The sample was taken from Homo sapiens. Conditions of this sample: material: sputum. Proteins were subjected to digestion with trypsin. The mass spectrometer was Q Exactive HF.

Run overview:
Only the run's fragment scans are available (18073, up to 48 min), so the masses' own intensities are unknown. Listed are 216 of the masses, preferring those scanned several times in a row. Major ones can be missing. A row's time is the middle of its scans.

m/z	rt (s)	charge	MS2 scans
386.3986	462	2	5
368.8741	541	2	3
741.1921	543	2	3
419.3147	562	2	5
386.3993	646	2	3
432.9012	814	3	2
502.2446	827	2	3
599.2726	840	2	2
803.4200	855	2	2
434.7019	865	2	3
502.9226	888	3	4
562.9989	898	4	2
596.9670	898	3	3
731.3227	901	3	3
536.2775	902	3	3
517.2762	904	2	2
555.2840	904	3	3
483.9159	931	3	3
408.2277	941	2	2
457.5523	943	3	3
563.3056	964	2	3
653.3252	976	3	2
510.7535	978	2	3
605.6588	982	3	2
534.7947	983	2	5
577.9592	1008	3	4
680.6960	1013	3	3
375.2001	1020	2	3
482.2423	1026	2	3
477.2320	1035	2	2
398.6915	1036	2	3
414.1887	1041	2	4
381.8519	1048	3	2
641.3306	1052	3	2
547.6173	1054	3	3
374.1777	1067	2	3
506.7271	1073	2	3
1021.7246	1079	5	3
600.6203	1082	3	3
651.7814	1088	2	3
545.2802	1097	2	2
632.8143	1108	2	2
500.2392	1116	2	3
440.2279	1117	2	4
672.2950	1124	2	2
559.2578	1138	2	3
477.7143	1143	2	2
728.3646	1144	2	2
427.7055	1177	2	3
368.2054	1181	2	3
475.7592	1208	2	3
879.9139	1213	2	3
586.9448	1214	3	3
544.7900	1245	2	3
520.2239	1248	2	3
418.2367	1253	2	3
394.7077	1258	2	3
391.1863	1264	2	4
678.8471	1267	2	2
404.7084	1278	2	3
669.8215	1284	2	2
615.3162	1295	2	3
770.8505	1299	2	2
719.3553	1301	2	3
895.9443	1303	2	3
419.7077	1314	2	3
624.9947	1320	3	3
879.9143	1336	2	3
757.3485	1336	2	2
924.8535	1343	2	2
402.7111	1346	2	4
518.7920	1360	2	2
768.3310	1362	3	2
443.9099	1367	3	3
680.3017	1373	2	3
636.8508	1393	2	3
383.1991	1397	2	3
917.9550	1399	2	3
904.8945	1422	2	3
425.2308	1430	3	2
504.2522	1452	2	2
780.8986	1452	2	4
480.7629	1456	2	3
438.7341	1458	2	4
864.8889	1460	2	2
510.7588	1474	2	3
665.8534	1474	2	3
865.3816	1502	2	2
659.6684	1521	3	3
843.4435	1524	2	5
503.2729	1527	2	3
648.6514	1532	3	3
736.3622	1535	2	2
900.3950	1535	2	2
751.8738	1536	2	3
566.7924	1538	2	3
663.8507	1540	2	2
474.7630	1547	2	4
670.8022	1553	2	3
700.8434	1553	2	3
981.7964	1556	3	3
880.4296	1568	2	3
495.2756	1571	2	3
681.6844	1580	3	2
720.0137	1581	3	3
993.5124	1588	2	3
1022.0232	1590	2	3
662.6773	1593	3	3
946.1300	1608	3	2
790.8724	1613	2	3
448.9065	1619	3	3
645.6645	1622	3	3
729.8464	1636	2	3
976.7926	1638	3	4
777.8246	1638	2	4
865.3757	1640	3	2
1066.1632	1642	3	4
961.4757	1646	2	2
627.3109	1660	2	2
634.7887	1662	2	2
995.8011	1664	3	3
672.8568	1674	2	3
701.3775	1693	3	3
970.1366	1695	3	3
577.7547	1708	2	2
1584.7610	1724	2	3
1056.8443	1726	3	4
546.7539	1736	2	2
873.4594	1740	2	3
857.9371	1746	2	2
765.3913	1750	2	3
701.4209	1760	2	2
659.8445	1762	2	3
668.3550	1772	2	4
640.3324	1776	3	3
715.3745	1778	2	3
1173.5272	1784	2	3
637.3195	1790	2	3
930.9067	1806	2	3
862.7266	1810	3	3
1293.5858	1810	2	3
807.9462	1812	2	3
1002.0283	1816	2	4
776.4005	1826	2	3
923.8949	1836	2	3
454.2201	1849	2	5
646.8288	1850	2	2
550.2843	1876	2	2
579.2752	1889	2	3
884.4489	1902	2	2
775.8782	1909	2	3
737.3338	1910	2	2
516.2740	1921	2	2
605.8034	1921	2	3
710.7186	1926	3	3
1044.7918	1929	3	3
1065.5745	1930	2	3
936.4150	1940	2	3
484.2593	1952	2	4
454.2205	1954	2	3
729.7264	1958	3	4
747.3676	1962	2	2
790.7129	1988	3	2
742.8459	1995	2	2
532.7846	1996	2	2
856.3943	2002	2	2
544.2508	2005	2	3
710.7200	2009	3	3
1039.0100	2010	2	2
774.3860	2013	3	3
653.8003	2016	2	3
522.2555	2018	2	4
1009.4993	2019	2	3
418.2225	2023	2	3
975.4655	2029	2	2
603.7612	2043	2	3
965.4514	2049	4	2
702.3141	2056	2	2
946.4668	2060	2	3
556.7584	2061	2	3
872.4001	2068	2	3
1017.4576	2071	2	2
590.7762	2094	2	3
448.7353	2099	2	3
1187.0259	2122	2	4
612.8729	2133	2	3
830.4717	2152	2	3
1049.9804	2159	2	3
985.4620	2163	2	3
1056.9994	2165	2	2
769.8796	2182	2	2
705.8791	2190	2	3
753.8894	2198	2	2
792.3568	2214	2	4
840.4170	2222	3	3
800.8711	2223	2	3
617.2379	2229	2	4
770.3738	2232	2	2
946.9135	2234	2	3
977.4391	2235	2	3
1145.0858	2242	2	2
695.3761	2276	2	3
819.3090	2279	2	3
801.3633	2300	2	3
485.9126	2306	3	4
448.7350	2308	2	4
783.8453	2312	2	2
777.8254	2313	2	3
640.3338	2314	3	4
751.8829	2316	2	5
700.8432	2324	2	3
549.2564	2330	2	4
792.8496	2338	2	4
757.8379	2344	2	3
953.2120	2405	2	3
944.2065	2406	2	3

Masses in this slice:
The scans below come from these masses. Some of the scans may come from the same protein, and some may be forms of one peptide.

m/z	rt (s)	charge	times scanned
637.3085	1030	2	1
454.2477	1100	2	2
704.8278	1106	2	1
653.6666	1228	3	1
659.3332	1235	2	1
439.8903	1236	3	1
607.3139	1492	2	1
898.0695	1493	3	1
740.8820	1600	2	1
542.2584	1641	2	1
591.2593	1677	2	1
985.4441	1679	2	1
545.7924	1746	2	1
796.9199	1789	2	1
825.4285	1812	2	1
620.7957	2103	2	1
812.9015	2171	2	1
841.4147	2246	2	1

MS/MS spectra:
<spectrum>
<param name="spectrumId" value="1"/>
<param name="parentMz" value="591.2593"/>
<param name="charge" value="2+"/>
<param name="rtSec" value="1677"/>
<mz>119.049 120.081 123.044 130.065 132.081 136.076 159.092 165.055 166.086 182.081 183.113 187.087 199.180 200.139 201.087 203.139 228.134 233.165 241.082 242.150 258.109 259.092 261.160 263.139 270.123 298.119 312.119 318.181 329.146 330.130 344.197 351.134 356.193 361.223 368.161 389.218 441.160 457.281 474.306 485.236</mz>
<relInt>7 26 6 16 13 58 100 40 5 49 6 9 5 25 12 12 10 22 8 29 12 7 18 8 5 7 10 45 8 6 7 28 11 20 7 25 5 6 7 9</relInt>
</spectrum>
Candidate: NLQEAEEWY
Probability: 0.99
Runners-up: none close
Protein: Vimentin (VIM, P08670) (or a close relative)
Fragment annotation: Y immonium = 136.076; W immonium = 159.092; y1 = 182.081; a2 = 200.139; b2 = 228.134; int EAE-H2O = 312.119; int QEA = 329.146; int EAE = 330.130; b3 = 356.193; y2 = 368.161; b4 = 485.236

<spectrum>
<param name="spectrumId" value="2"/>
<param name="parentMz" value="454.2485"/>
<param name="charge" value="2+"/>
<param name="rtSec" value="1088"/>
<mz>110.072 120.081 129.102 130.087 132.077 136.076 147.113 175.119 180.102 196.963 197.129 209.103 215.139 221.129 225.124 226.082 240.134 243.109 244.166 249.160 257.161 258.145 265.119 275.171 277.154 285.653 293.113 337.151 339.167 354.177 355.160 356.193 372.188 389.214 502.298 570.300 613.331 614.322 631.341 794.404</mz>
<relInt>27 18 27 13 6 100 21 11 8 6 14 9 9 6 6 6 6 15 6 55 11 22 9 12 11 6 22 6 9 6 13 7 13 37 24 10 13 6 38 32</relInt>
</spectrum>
Candidate: IYEINQK
Probability: 0.99
Runners-up: none close
Protein: Glycogen phosphorylase, liver form (PYGL, P06737)
Fragment annotation: y1-H2O = 129.102; y1-NH3 = 130.087; Y immonium = 136.076; y1 = 147.113; int NQ = 243.109; a2 = 249.160; y2-H2O = 257.161; y2-NH3 = 258.145; int YE-CO = 265.119; y2 = 275.171; b2 = 277.154; int YE = 293.113; int INQ = 356.193; y3-NH3 = 372.188; y3 = 389.214; y4 = 502.298; y5-H2O = 613.331; y5 = 631.341; y6 = 794.404

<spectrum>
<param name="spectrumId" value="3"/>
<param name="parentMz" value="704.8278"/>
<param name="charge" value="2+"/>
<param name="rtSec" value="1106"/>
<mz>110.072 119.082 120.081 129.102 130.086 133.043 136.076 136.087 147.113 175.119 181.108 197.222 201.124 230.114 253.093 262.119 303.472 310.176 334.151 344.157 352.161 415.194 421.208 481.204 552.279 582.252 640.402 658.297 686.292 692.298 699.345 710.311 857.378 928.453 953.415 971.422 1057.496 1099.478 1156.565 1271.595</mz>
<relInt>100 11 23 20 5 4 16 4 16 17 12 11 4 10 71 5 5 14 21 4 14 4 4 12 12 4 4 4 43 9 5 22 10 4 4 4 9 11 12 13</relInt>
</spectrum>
Candidate: HDVETQFNQYK
Probability: 0.99
Runners-up: none close
Protein: Mucin-1 (MUC1, P15941)
Fragment annotation: H immonium = 110.072; F immonium = 120.081; y1-H2O = 129.102; y1-NH3 = 130.086; Y immonium = 136.076; y1 = 147.113; int TQ = 230.114; b2 = 253.093; int FN = 262.119; y2 = 310.176; b3-H2O = 334.151; b3 = 352.161; y3-NH3 = 421.208; b4 = 481.204; y4 = 552.279; b5 = 582.252; b6-H2O = 692.298; y5 = 699.345; b6 = 710.311; b7 = 857.378; y7 = 928.453; b8-H2O = 953.415; b8 = 971.422; y8 = 1057.496; b9 = 1099.478; y9 = 1156.565; y10 = 1271.595

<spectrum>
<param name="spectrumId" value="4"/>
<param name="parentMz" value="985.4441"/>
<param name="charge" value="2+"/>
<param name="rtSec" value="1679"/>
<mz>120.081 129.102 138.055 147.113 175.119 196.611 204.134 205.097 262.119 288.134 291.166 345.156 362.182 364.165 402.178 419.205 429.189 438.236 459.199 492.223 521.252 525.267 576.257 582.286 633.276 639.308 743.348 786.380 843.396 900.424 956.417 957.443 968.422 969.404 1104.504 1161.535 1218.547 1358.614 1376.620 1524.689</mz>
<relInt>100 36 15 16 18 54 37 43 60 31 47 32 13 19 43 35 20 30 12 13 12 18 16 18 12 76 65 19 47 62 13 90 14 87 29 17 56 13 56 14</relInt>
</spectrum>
Candidate: FGGAGGFGTGGFGGGFGGSFSGK
Probability: 0.99
Runners-up: none close
Protein: Keratin, type II cytoskeletal 4 (KRT4, P19013) (or a close relative), a common contaminant
Fragment annotation: F immonium = 120.081; y1-H2O = 129.102; y1 = 147.113; y2 = 204.134; b2 = 205.097; b3 = 262.119; y3 = 291.166; b6-H2O = 429.189; y4 = 438.236; y5 = 525.267; b7-H2O = 576.257; y6 = 582.286; b8-H2O = 633.276; y7 = 639.308; y8 = 786.380; y9 = 843.396; y10 = 900.424; y11 = 957.443; y12 = 1104.504; y13 = 1161.535; y14 = 1218.547; y16-H2O = 1358.614; y16 = 1376.620

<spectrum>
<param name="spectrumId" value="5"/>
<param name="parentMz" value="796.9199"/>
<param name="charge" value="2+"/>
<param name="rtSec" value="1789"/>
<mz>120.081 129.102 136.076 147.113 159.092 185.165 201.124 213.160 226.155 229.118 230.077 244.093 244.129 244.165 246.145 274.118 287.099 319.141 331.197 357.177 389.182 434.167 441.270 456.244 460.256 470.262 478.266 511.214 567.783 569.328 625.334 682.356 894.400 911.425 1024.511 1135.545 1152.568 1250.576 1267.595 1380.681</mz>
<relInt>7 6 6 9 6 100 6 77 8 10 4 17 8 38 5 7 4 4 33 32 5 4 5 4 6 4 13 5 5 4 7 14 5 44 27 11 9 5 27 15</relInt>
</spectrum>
Candidate: LVIDQIDNGFFSPK
Probability: 0.99
Runners-up: none close
Protein: Glycogen phosphorylase, liver form (PYGL, P06737)
Fragment annotation: F immonium = 120.081; y1-H2O = 129.102; y1 = 147.113; a2 = 185.165; int ID-CO = 201.124; b2 = 213.160; y2-H2O = 226.155; int ID = 229.118; int DN = 230.077; int DQ = 244.093; y2 = 244.165; int DNG = 287.099; int NGF = 319.141; y3 = 331.197; int IDQ = 357.177; int DNGF = 434.167; b4 = 441.270; int VIDQ = 456.244; y4-H2O = 460.256; int IDQI = 470.262; y4 = 478.266; y10-H2O 2+ = 567.783; b5 = 569.328; y5 = 625.334; y6 = 682.356; y8-NH3 = 894.400; y8 = 911.425; y9 = 1024.511; y10-NH3 = 1135.545; y10 = 1152.568; y11-NH3 = 1250.576; y11 = 1267.595; y12 = 1380.681

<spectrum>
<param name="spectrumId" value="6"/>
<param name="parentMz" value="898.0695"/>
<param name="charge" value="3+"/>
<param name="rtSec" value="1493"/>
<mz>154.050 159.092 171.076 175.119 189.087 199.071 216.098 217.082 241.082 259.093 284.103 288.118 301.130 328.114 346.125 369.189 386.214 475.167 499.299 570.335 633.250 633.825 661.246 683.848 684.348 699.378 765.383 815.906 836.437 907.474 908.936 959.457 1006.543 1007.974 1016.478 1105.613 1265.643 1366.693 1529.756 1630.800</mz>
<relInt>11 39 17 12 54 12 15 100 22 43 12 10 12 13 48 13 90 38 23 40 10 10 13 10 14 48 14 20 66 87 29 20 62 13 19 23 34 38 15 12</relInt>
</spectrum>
Candidate: SEEEWNTGETYTC[Carbamidomethyl]VVAHEALPNR
Probability: 0.99
Runners-up: none close
Protein: Immunoglobulin heavy constant mu (IGHM, P01871)
Fragment annotation: W immonium = 159.092; y1 = 175.119; a2 = 189.087; b2-H2O = 199.071; int NT = 216.098; b2 = 217.082; int EE-H2O = 241.082; int EE = 259.093; int TGE = 288.118; int WN = 301.130; b3-H2O = 328.114; b3 = 346.125; y3-NH3 = 369.189; y3 = 386.214; b4 = 475.167; y4 = 499.299; y5 = 570.335; a5 = 633.250; b5 = 661.246; y12 2+ = 683.848; y12 2+ isotope = 684.348; y6 = 699.378; y13 2+ = 765.383; y14 2+ = 815.906; y7 = 836.437; y8 = 907.474; y16 2+ = 908.936; y17 2+ = 959.457; y9 = 1006.543; y18-NH3 2+ = 1007.974; y18 2+ = 1016.478; y10 = 1105.613; y11 = 1265.643; y12 = 1366.693; y13 = 1529.756; y14 = 1630.800

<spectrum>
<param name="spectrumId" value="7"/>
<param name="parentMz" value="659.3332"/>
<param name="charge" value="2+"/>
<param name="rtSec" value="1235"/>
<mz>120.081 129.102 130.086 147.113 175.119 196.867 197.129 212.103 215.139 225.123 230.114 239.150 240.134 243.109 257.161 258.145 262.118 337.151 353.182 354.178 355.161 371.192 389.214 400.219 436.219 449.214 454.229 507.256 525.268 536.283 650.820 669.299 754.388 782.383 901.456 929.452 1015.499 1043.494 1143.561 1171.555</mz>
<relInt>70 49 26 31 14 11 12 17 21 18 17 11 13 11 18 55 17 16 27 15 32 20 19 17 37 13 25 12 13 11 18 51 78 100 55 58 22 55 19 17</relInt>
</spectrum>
Candidate: RYEYGIFNQK
Probability: 0.99
Runners-up: none close
Protein: Glycogen phosphorylase, liver form (PYGL, P06737)
Fragment annotation: F immonium = 120.081; y1-H2O = 129.102; y1-NH3 = 130.086; y1 = 147.113; int NQ = 243.109; y2-H2O = 257.161; y2-NH3 = 258.145; int FN = 262.118; y3 = 389.214; b3 = 449.214; y4 = 536.283; p-NH3 2+ = 650.820; b5 = 669.299; a6 = 754.388; b6 = 782.383; a7 = 901.456; b7 = 929.452; a8 = 1015.499; b8 = 1043.494; a9 = 1143.561; b9 = 1171.555

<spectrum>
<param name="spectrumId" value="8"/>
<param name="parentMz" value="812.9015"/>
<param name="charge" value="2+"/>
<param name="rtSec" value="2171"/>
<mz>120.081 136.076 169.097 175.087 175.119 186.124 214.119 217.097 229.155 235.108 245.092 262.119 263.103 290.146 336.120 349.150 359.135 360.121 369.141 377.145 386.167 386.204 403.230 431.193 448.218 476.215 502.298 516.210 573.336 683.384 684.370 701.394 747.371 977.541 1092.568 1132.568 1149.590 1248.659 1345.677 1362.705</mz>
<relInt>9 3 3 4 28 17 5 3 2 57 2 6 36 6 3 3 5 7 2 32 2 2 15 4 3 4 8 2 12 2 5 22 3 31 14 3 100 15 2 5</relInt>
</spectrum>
Candidate: DFNVGDYIQAVLDR
Probability: 0.99
Runners-up: none close
Protein: Glycogen phosphorylase, liver form (PYGL, P06737)
Fragment annotation: F immonium = 120.081; Y immonium = 136.076; y1 = 175.119; int NV-CO = 186.124; int NV = 214.119; a2 = 235.108; b2-H2O = 245.092; int FN = 262.119; b2 = 263.103; y2 = 290.146; int GDY = 336.120; a3 = 349.150; b3-H2O = 359.135; b3-NH3 = 360.121; b3 = 377.145; int NVGD = 386.167; y3-NH3 = 386.204; y3 = 403.230; a4 = 448.218; b4 = 476.215; y4 = 502.298; b5-NH3 = 516.210; y5 = 573.336; y6-H2O = 683.384; y6-NH3 = 684.370; y6 = 701.394; y8 = 977.541; y9 = 1092.568; y10-NH3 = 1132.568; y10 = 1149.590; y11 = 1248.659; y12-NH3 = 1345.677; y12 = 1362.705

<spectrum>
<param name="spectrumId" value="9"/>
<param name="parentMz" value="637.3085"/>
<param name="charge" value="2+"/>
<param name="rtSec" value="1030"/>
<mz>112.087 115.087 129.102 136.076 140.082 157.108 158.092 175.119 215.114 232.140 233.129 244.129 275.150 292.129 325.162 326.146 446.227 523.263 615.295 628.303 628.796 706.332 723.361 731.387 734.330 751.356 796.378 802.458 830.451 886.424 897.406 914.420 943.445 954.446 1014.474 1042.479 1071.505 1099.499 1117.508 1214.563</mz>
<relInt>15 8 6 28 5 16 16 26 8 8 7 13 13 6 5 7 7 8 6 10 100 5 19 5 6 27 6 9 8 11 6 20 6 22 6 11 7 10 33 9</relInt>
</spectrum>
Candidate: RYGTC[Carbamidomethyl]IYQGR
Probability: 0.99
Runners-up: none close
Protein: Neutrophil defensin 3 (DEFA3, P59666) (or a close relative)
Fragment annotation: R-NH3 immonium = 112.087; Y immonium = 136.076; y1-H2O = 157.108; y1-NH3 = 158.092; y1 = 175.119; y2-NH3 = 215.114; y2 = 232.140; int YQ = 292.129; y4 = 523.263; p-H2O 2+ = 628.303; p-NH3 2+ = 628.796; a6 = 723.361; b6-NH3 = 734.330; b6 = 751.356; y6 = 796.378; a7 = 886.424; b7 = 914.420; y8 = 954.446; b8 = 1042.479; a9 = 1071.505; b9 = 1099.499; y9 = 1117.508

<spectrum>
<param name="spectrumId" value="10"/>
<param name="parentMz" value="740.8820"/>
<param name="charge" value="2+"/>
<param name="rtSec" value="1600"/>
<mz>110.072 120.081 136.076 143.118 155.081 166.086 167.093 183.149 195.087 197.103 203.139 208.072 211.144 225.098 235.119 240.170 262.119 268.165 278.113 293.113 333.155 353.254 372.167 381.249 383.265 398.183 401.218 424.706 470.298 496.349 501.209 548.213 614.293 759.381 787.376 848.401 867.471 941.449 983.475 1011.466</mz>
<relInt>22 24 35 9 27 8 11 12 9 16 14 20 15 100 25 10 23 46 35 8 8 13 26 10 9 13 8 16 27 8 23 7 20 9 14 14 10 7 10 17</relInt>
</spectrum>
Candidate: SHFELPHYPGLLA
Probability: 0.99
Runners-up: none close
Protein: Mucin-7 (MUC7, Q8TAX7)
Fragment annotation: H immonium = 110.072; F immonium = 120.081; Y immonium = 136.076; int PG = 155.081; int LP-CO = 183.149; a2 = 197.103; y2 = 203.139; int LP = 211.144; b2 = 225.098; int PH = 235.119; int PGL = 268.165; b3 = 372.167; int PGLL = 381.249; int PHY = 398.183; b7 2+ = 424.706; y5 = 470.298; b4 = 501.209; b5 = 614.293; b7 = 848.401; y8 = 867.471; a8 = 983.475; b8 = 1011.466

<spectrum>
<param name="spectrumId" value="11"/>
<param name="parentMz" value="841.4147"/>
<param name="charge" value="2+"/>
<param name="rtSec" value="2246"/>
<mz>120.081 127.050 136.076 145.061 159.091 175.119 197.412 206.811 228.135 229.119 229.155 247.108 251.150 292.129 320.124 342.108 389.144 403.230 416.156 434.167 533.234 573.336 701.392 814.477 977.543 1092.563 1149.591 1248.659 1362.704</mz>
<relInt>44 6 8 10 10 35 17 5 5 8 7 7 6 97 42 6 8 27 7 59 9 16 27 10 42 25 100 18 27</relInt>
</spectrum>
Against scan 8, the neutral mass is about 57.03 Da heavier. Recurring here: that scan's y3, y5, y6, y8, y9, y10, y11 and y12. Shifted by that mass: scan 8's b2 to 320.124, b3 to 434.167, b4 to 533.234.
Candidate: [Carbamidomethyl]-DFNVGDYIQAVLDR
Probability: 0.60
Runners-up: D[Carbamidomethyl]FNVGDYIQAVLDR, 0.10
Localization is not certain.
Protein: Glycogen phosphorylase, liver form (PYGL, P06737), if the peptide is right
Fragment annotation (first sequence): F immonium = 120.081; Y immonium = 136.076; a1 = 145.061; y1 = 175.119; int LD = 229.119; a2 = 292.129; b2 = 320.124; y3 = 403.230; b3-H2O = 416.156; b3 = 434.167; b4 = 533.234; y5 = 573.336; y6 = 701.392; y7 = 814.477; y8 = 977.543; y9 = 1092.563; y10 = 1149.591; y11 = 1248.659; y12 = 1362.704

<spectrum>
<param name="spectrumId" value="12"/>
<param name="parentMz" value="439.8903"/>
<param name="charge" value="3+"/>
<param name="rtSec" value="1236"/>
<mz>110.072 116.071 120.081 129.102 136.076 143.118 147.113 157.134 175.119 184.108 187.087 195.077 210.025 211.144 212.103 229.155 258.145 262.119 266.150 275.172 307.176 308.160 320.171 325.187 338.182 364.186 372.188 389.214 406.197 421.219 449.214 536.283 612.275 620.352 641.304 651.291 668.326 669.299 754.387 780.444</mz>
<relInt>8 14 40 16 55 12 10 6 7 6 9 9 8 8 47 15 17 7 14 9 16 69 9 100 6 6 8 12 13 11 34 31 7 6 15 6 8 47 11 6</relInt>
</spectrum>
Same neutral mass as scan 7, at another charge and at about the same time. The peaks in common include that scan's b3, b5, y1, y3 and y4.
Candidate: RYEYGIFNQK
Probability: 0.99
Runners-up: none close
Protein: Glycogen phosphorylase, liver form (PYGL, P06737)
Fragment annotation: F immonium = 120.081; y1-H2O = 129.102; Y immonium = 136.076; y1 = 147.113; y2-NH3 = 258.145; int FN = 262.119; y2 = 275.172; b2 = 320.171; y5 2+ = 325.187; y3-NH3 = 372.188; y3 = 389.214; a3 = 421.219; b3 = 449.214; y4 = 536.283; b4 = 612.275; a5 = 641.304; b5-H2O = 651.291; b5 = 669.299

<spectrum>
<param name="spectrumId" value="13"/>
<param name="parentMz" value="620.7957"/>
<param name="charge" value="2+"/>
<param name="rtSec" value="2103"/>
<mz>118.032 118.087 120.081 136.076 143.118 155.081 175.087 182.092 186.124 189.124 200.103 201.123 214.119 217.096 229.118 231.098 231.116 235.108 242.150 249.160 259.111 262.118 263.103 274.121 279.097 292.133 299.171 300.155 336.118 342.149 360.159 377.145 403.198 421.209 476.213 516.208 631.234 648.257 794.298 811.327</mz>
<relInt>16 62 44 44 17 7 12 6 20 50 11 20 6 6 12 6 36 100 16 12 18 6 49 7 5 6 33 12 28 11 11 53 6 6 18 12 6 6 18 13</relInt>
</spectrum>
Against scan 8, the neutral mass is about 384.21 Da lighter. Recurring here: scan 8's b2, b3 and b4. Shifted by that mass: scan 8's y4 to 118.087 (y1 here), y5 to 189.124 (y2 here).
Candidate: DFNVGDYIQAV
Probability: 0.99
Runners-up: none close
Protein: Glycogen phosphorylase, liver form (PYGL, P06737)
Fragment annotation: y1 = 118.087; F immonium = 120.081; Y immonium = 136.076; int NV-CO = 186.124; y2 = 189.124; int QA = 200.103; int NV = 214.119; a2 = 235.108; int IQ = 242.150; int FN = 262.118; b2 = 263.103; int DY = 279.097; y3-H2O = 299.171; y3-NH3 = 300.155; int GDY = 336.118; b3 = 377.145; b4 = 476.213; b5-NH3 = 516.208; b6-NH3 = 631.234; b6 = 648.257; b7-NH3 = 794.298; b7 = 811.327

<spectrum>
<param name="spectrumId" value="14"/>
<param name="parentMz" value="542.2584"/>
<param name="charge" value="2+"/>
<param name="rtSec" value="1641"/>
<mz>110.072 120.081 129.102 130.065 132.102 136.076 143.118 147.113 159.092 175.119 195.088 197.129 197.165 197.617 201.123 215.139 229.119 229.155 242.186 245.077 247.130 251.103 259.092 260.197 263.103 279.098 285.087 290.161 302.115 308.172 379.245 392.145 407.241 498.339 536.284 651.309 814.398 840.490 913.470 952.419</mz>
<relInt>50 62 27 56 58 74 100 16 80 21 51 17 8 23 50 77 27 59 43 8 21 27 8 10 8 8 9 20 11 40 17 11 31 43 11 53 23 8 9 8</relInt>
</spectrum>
Candidate: HGIVEDWDL
Probability: 0.99
Runners-up: none close
Protein: Actin-related protein 3 (ACTR3, P61158)
Fragment annotation: H immonium = 110.072; y1 = 132.102; W immonium = 159.092; b2 = 195.088; y2-H2O = 229.119; y2 = 247.130; b3-H2O = 290.161; b3 = 308.172; a4 = 379.245; b4 = 407.241; b5 = 536.284; b6 = 651.309; b8 = 952.419

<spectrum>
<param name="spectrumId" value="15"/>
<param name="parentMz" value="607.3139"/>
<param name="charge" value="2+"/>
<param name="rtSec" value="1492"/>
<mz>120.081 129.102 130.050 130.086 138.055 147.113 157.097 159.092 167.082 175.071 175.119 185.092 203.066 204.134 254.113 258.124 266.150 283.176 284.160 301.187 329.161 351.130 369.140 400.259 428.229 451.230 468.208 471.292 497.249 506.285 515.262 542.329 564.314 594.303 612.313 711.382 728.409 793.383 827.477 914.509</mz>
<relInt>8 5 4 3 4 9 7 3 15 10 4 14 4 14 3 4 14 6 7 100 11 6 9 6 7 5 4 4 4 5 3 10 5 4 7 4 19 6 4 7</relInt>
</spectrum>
Candidate: DSPSVWAAVPGK
Probability: 0.99
Runners-up: none close
Protein: Profilin-1 (PFN1, P07737)
Fragment annotation: y1-H2O = 129.102; y1-NH3 = 130.086; y1 = 147.113; int SP-CO = 157.097; W immonium = 159.092; int SP-H2O = 167.082; a2 = 175.071; int SP = 185.092; b2 = 203.066; y2 = 204.134; int WA = 258.124; y3-H2O = 283.176; y3-NH3 = 284.160; y3 = 301.187; int WAA = 329.161; b4-H2O = 369.140; y4 = 400.259; int VWAA = 428.229; b5-H2O = 468.208; y5 = 471.292; y10 2+ = 506.285; y6 = 542.329; int PSVWAA = 612.313; y7-NH3 = 711.382; y7 = 728.409; y8 = 827.477; y9 = 914.509

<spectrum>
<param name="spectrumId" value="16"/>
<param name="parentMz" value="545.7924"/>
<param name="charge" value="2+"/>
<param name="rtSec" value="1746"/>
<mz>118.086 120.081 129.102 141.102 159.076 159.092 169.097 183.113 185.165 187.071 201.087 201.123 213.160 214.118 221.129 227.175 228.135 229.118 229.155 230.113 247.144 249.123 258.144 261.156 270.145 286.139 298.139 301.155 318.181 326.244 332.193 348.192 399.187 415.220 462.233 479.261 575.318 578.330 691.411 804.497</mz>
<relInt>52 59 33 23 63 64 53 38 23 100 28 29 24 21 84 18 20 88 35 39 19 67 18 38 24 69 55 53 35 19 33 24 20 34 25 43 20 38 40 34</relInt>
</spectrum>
Candidate: TFVNITPAEV
Probability: 0.99
Runners-up: none close
Protein: Profilin-1 (PFN1, P07737)
Fragment annotation: y1 = 118.086; F immonium = 120.081; a2 = 221.129; y2-H2O = 229.118; b2 = 249.123; int TPA = 270.145; int PAE = 298.139; b3 = 348.192; int TPAE = 399.187; y4 = 415.220; b4 = 462.233; b5 = 575.318

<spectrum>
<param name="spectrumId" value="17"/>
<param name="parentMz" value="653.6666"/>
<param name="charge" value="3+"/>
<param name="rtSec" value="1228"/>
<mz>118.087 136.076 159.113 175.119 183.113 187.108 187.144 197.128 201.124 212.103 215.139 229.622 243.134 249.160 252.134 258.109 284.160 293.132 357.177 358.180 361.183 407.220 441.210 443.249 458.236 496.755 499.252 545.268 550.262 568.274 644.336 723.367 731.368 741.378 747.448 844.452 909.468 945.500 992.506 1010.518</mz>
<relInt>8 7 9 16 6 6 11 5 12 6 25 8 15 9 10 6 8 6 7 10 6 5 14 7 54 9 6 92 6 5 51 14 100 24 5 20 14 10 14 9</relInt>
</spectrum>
Candidate: GEIVMTQSPATLSVSPGER
Probability: 0.90
Runners-up: none close
Protein: Immunoglobulin kappa variable 3D-15 (IGKV3D-15, A0A087WSY6) (or a close relative)
Fragment annotation: int SV-CO = 159.113; y1 = 175.119; int LS-H2O = 183.113; int SV = 187.108; int TL-CO = 187.144; int TL-H2O = 197.128; int LS = 201.124; int TL = 215.139; y4 2+ = 229.622; int EI = 243.134; int VSP = 284.160; int SPAT = 357.177; y3 = 361.183; y4-NH3 = 441.210; y4 = 458.236; y5 = 545.268; y6 = 644.336; y7 = 731.368; y8 = 844.452; y9 = 945.500

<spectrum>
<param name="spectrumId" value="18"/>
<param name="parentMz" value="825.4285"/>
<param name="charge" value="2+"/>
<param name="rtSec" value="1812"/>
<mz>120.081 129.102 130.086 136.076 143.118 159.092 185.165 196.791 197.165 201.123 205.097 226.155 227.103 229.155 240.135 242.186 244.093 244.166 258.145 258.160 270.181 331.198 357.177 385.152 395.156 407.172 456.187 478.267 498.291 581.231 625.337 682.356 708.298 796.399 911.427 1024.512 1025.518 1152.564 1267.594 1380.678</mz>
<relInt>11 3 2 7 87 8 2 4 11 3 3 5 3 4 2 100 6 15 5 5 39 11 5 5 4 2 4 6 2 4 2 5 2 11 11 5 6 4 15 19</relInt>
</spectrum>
Relative to scan 5, this peptide measures about 57.02 Da heavier. Shared peaks include that scan's y4, y5, y6, y8, y9, y10, y11 and y12. Moved by the same mass: scan 5's b2 to 270.181, b4 to 498.291.
Candidate: [Carbamidomethyl]-LVIDQIDNGFFSPK
Probability: 0.65
Runners-up: none close
Protein: Glycogen phosphorylase, liver form (PYGL, P06737), if the peptide is right
Fragment annotation: F immonium = 120.081; y1-H2O = 129.102; y1-NH3 = 130.086; a1 = 143.118; int GF = 205.097; y2-H2O = 226.155; a2 = 242.186; int DQ = 244.093; y2 = 244.166; b2 = 270.181; y3 = 331.198; int IDQ = 357.177; y4 = 478.267; b4 = 498.291; y5 = 625.337; y6 = 682.356; y7 = 796.399; y8 = 911.427; y9 = 1024.512; b9 = 1025.518; y10 = 1152.564; y11 = 1267.594; y12 = 1380.678

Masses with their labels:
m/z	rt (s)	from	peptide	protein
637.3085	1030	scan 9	RYGTC[Carbamidomethyl]IYQGR	DEFA3 (or a close relative)
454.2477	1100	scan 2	IYEINQK	PYGL
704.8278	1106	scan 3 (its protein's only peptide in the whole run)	HDVETQFNQYK	MUC1 (rests on one peptide)
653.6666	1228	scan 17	GEIVMTQSPATLSVSPGER	IGKV3D-15 (or a close relative)
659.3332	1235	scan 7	RYEYGIFNQK	PYGL
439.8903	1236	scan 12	RYEYGIFNQK	PYGL
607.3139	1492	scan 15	DSPSVWAAVPGK	PFN1
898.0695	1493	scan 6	SEEEWNTGETYTC[Carbamidomethyl]VVAHEALPNR	IGHM
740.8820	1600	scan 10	SHFELPHYPGLLA	MUC7
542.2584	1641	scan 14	HGIVEDWDL	ACTR3
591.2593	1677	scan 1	NLQEAEEWY	VIM (or a close relative)
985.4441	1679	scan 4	FGGAGGFGTGGFGGGFGGSFSGK	KRT4 (or a close relative), a contaminant
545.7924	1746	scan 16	TFVNITPAEV	PFN1
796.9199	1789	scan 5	LVIDQIDNGFFSPK	PYGL
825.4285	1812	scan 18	[Carbamidomethyl]-LVIDQIDNGFFSPK (uncertain)	PYGL, if the peptide is right
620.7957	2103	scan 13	DFNVGDYIQAV	PYGL
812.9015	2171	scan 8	DFNVGDYIQAVLDR	PYGL
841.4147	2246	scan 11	[Carbamidomethyl]-DFNVGDYIQAVLDR (uncertain)	PYGL, if the peptide is right

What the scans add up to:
- Scans 2, 5, 7, 8, 12 and 13: 5 peptides of Glycogen phosphorylase, liver form (PYGL, P06737). These scans cover residues 161-170, 257-270, 404-410 and 741-754 of its 847 residues. Scans 11 and 18 may belong here too.
- Scans 15 and 16: 2 peptides of Profilin-1 (PFN1, P07737). These scans cover residues 27-48 of its 140 residues.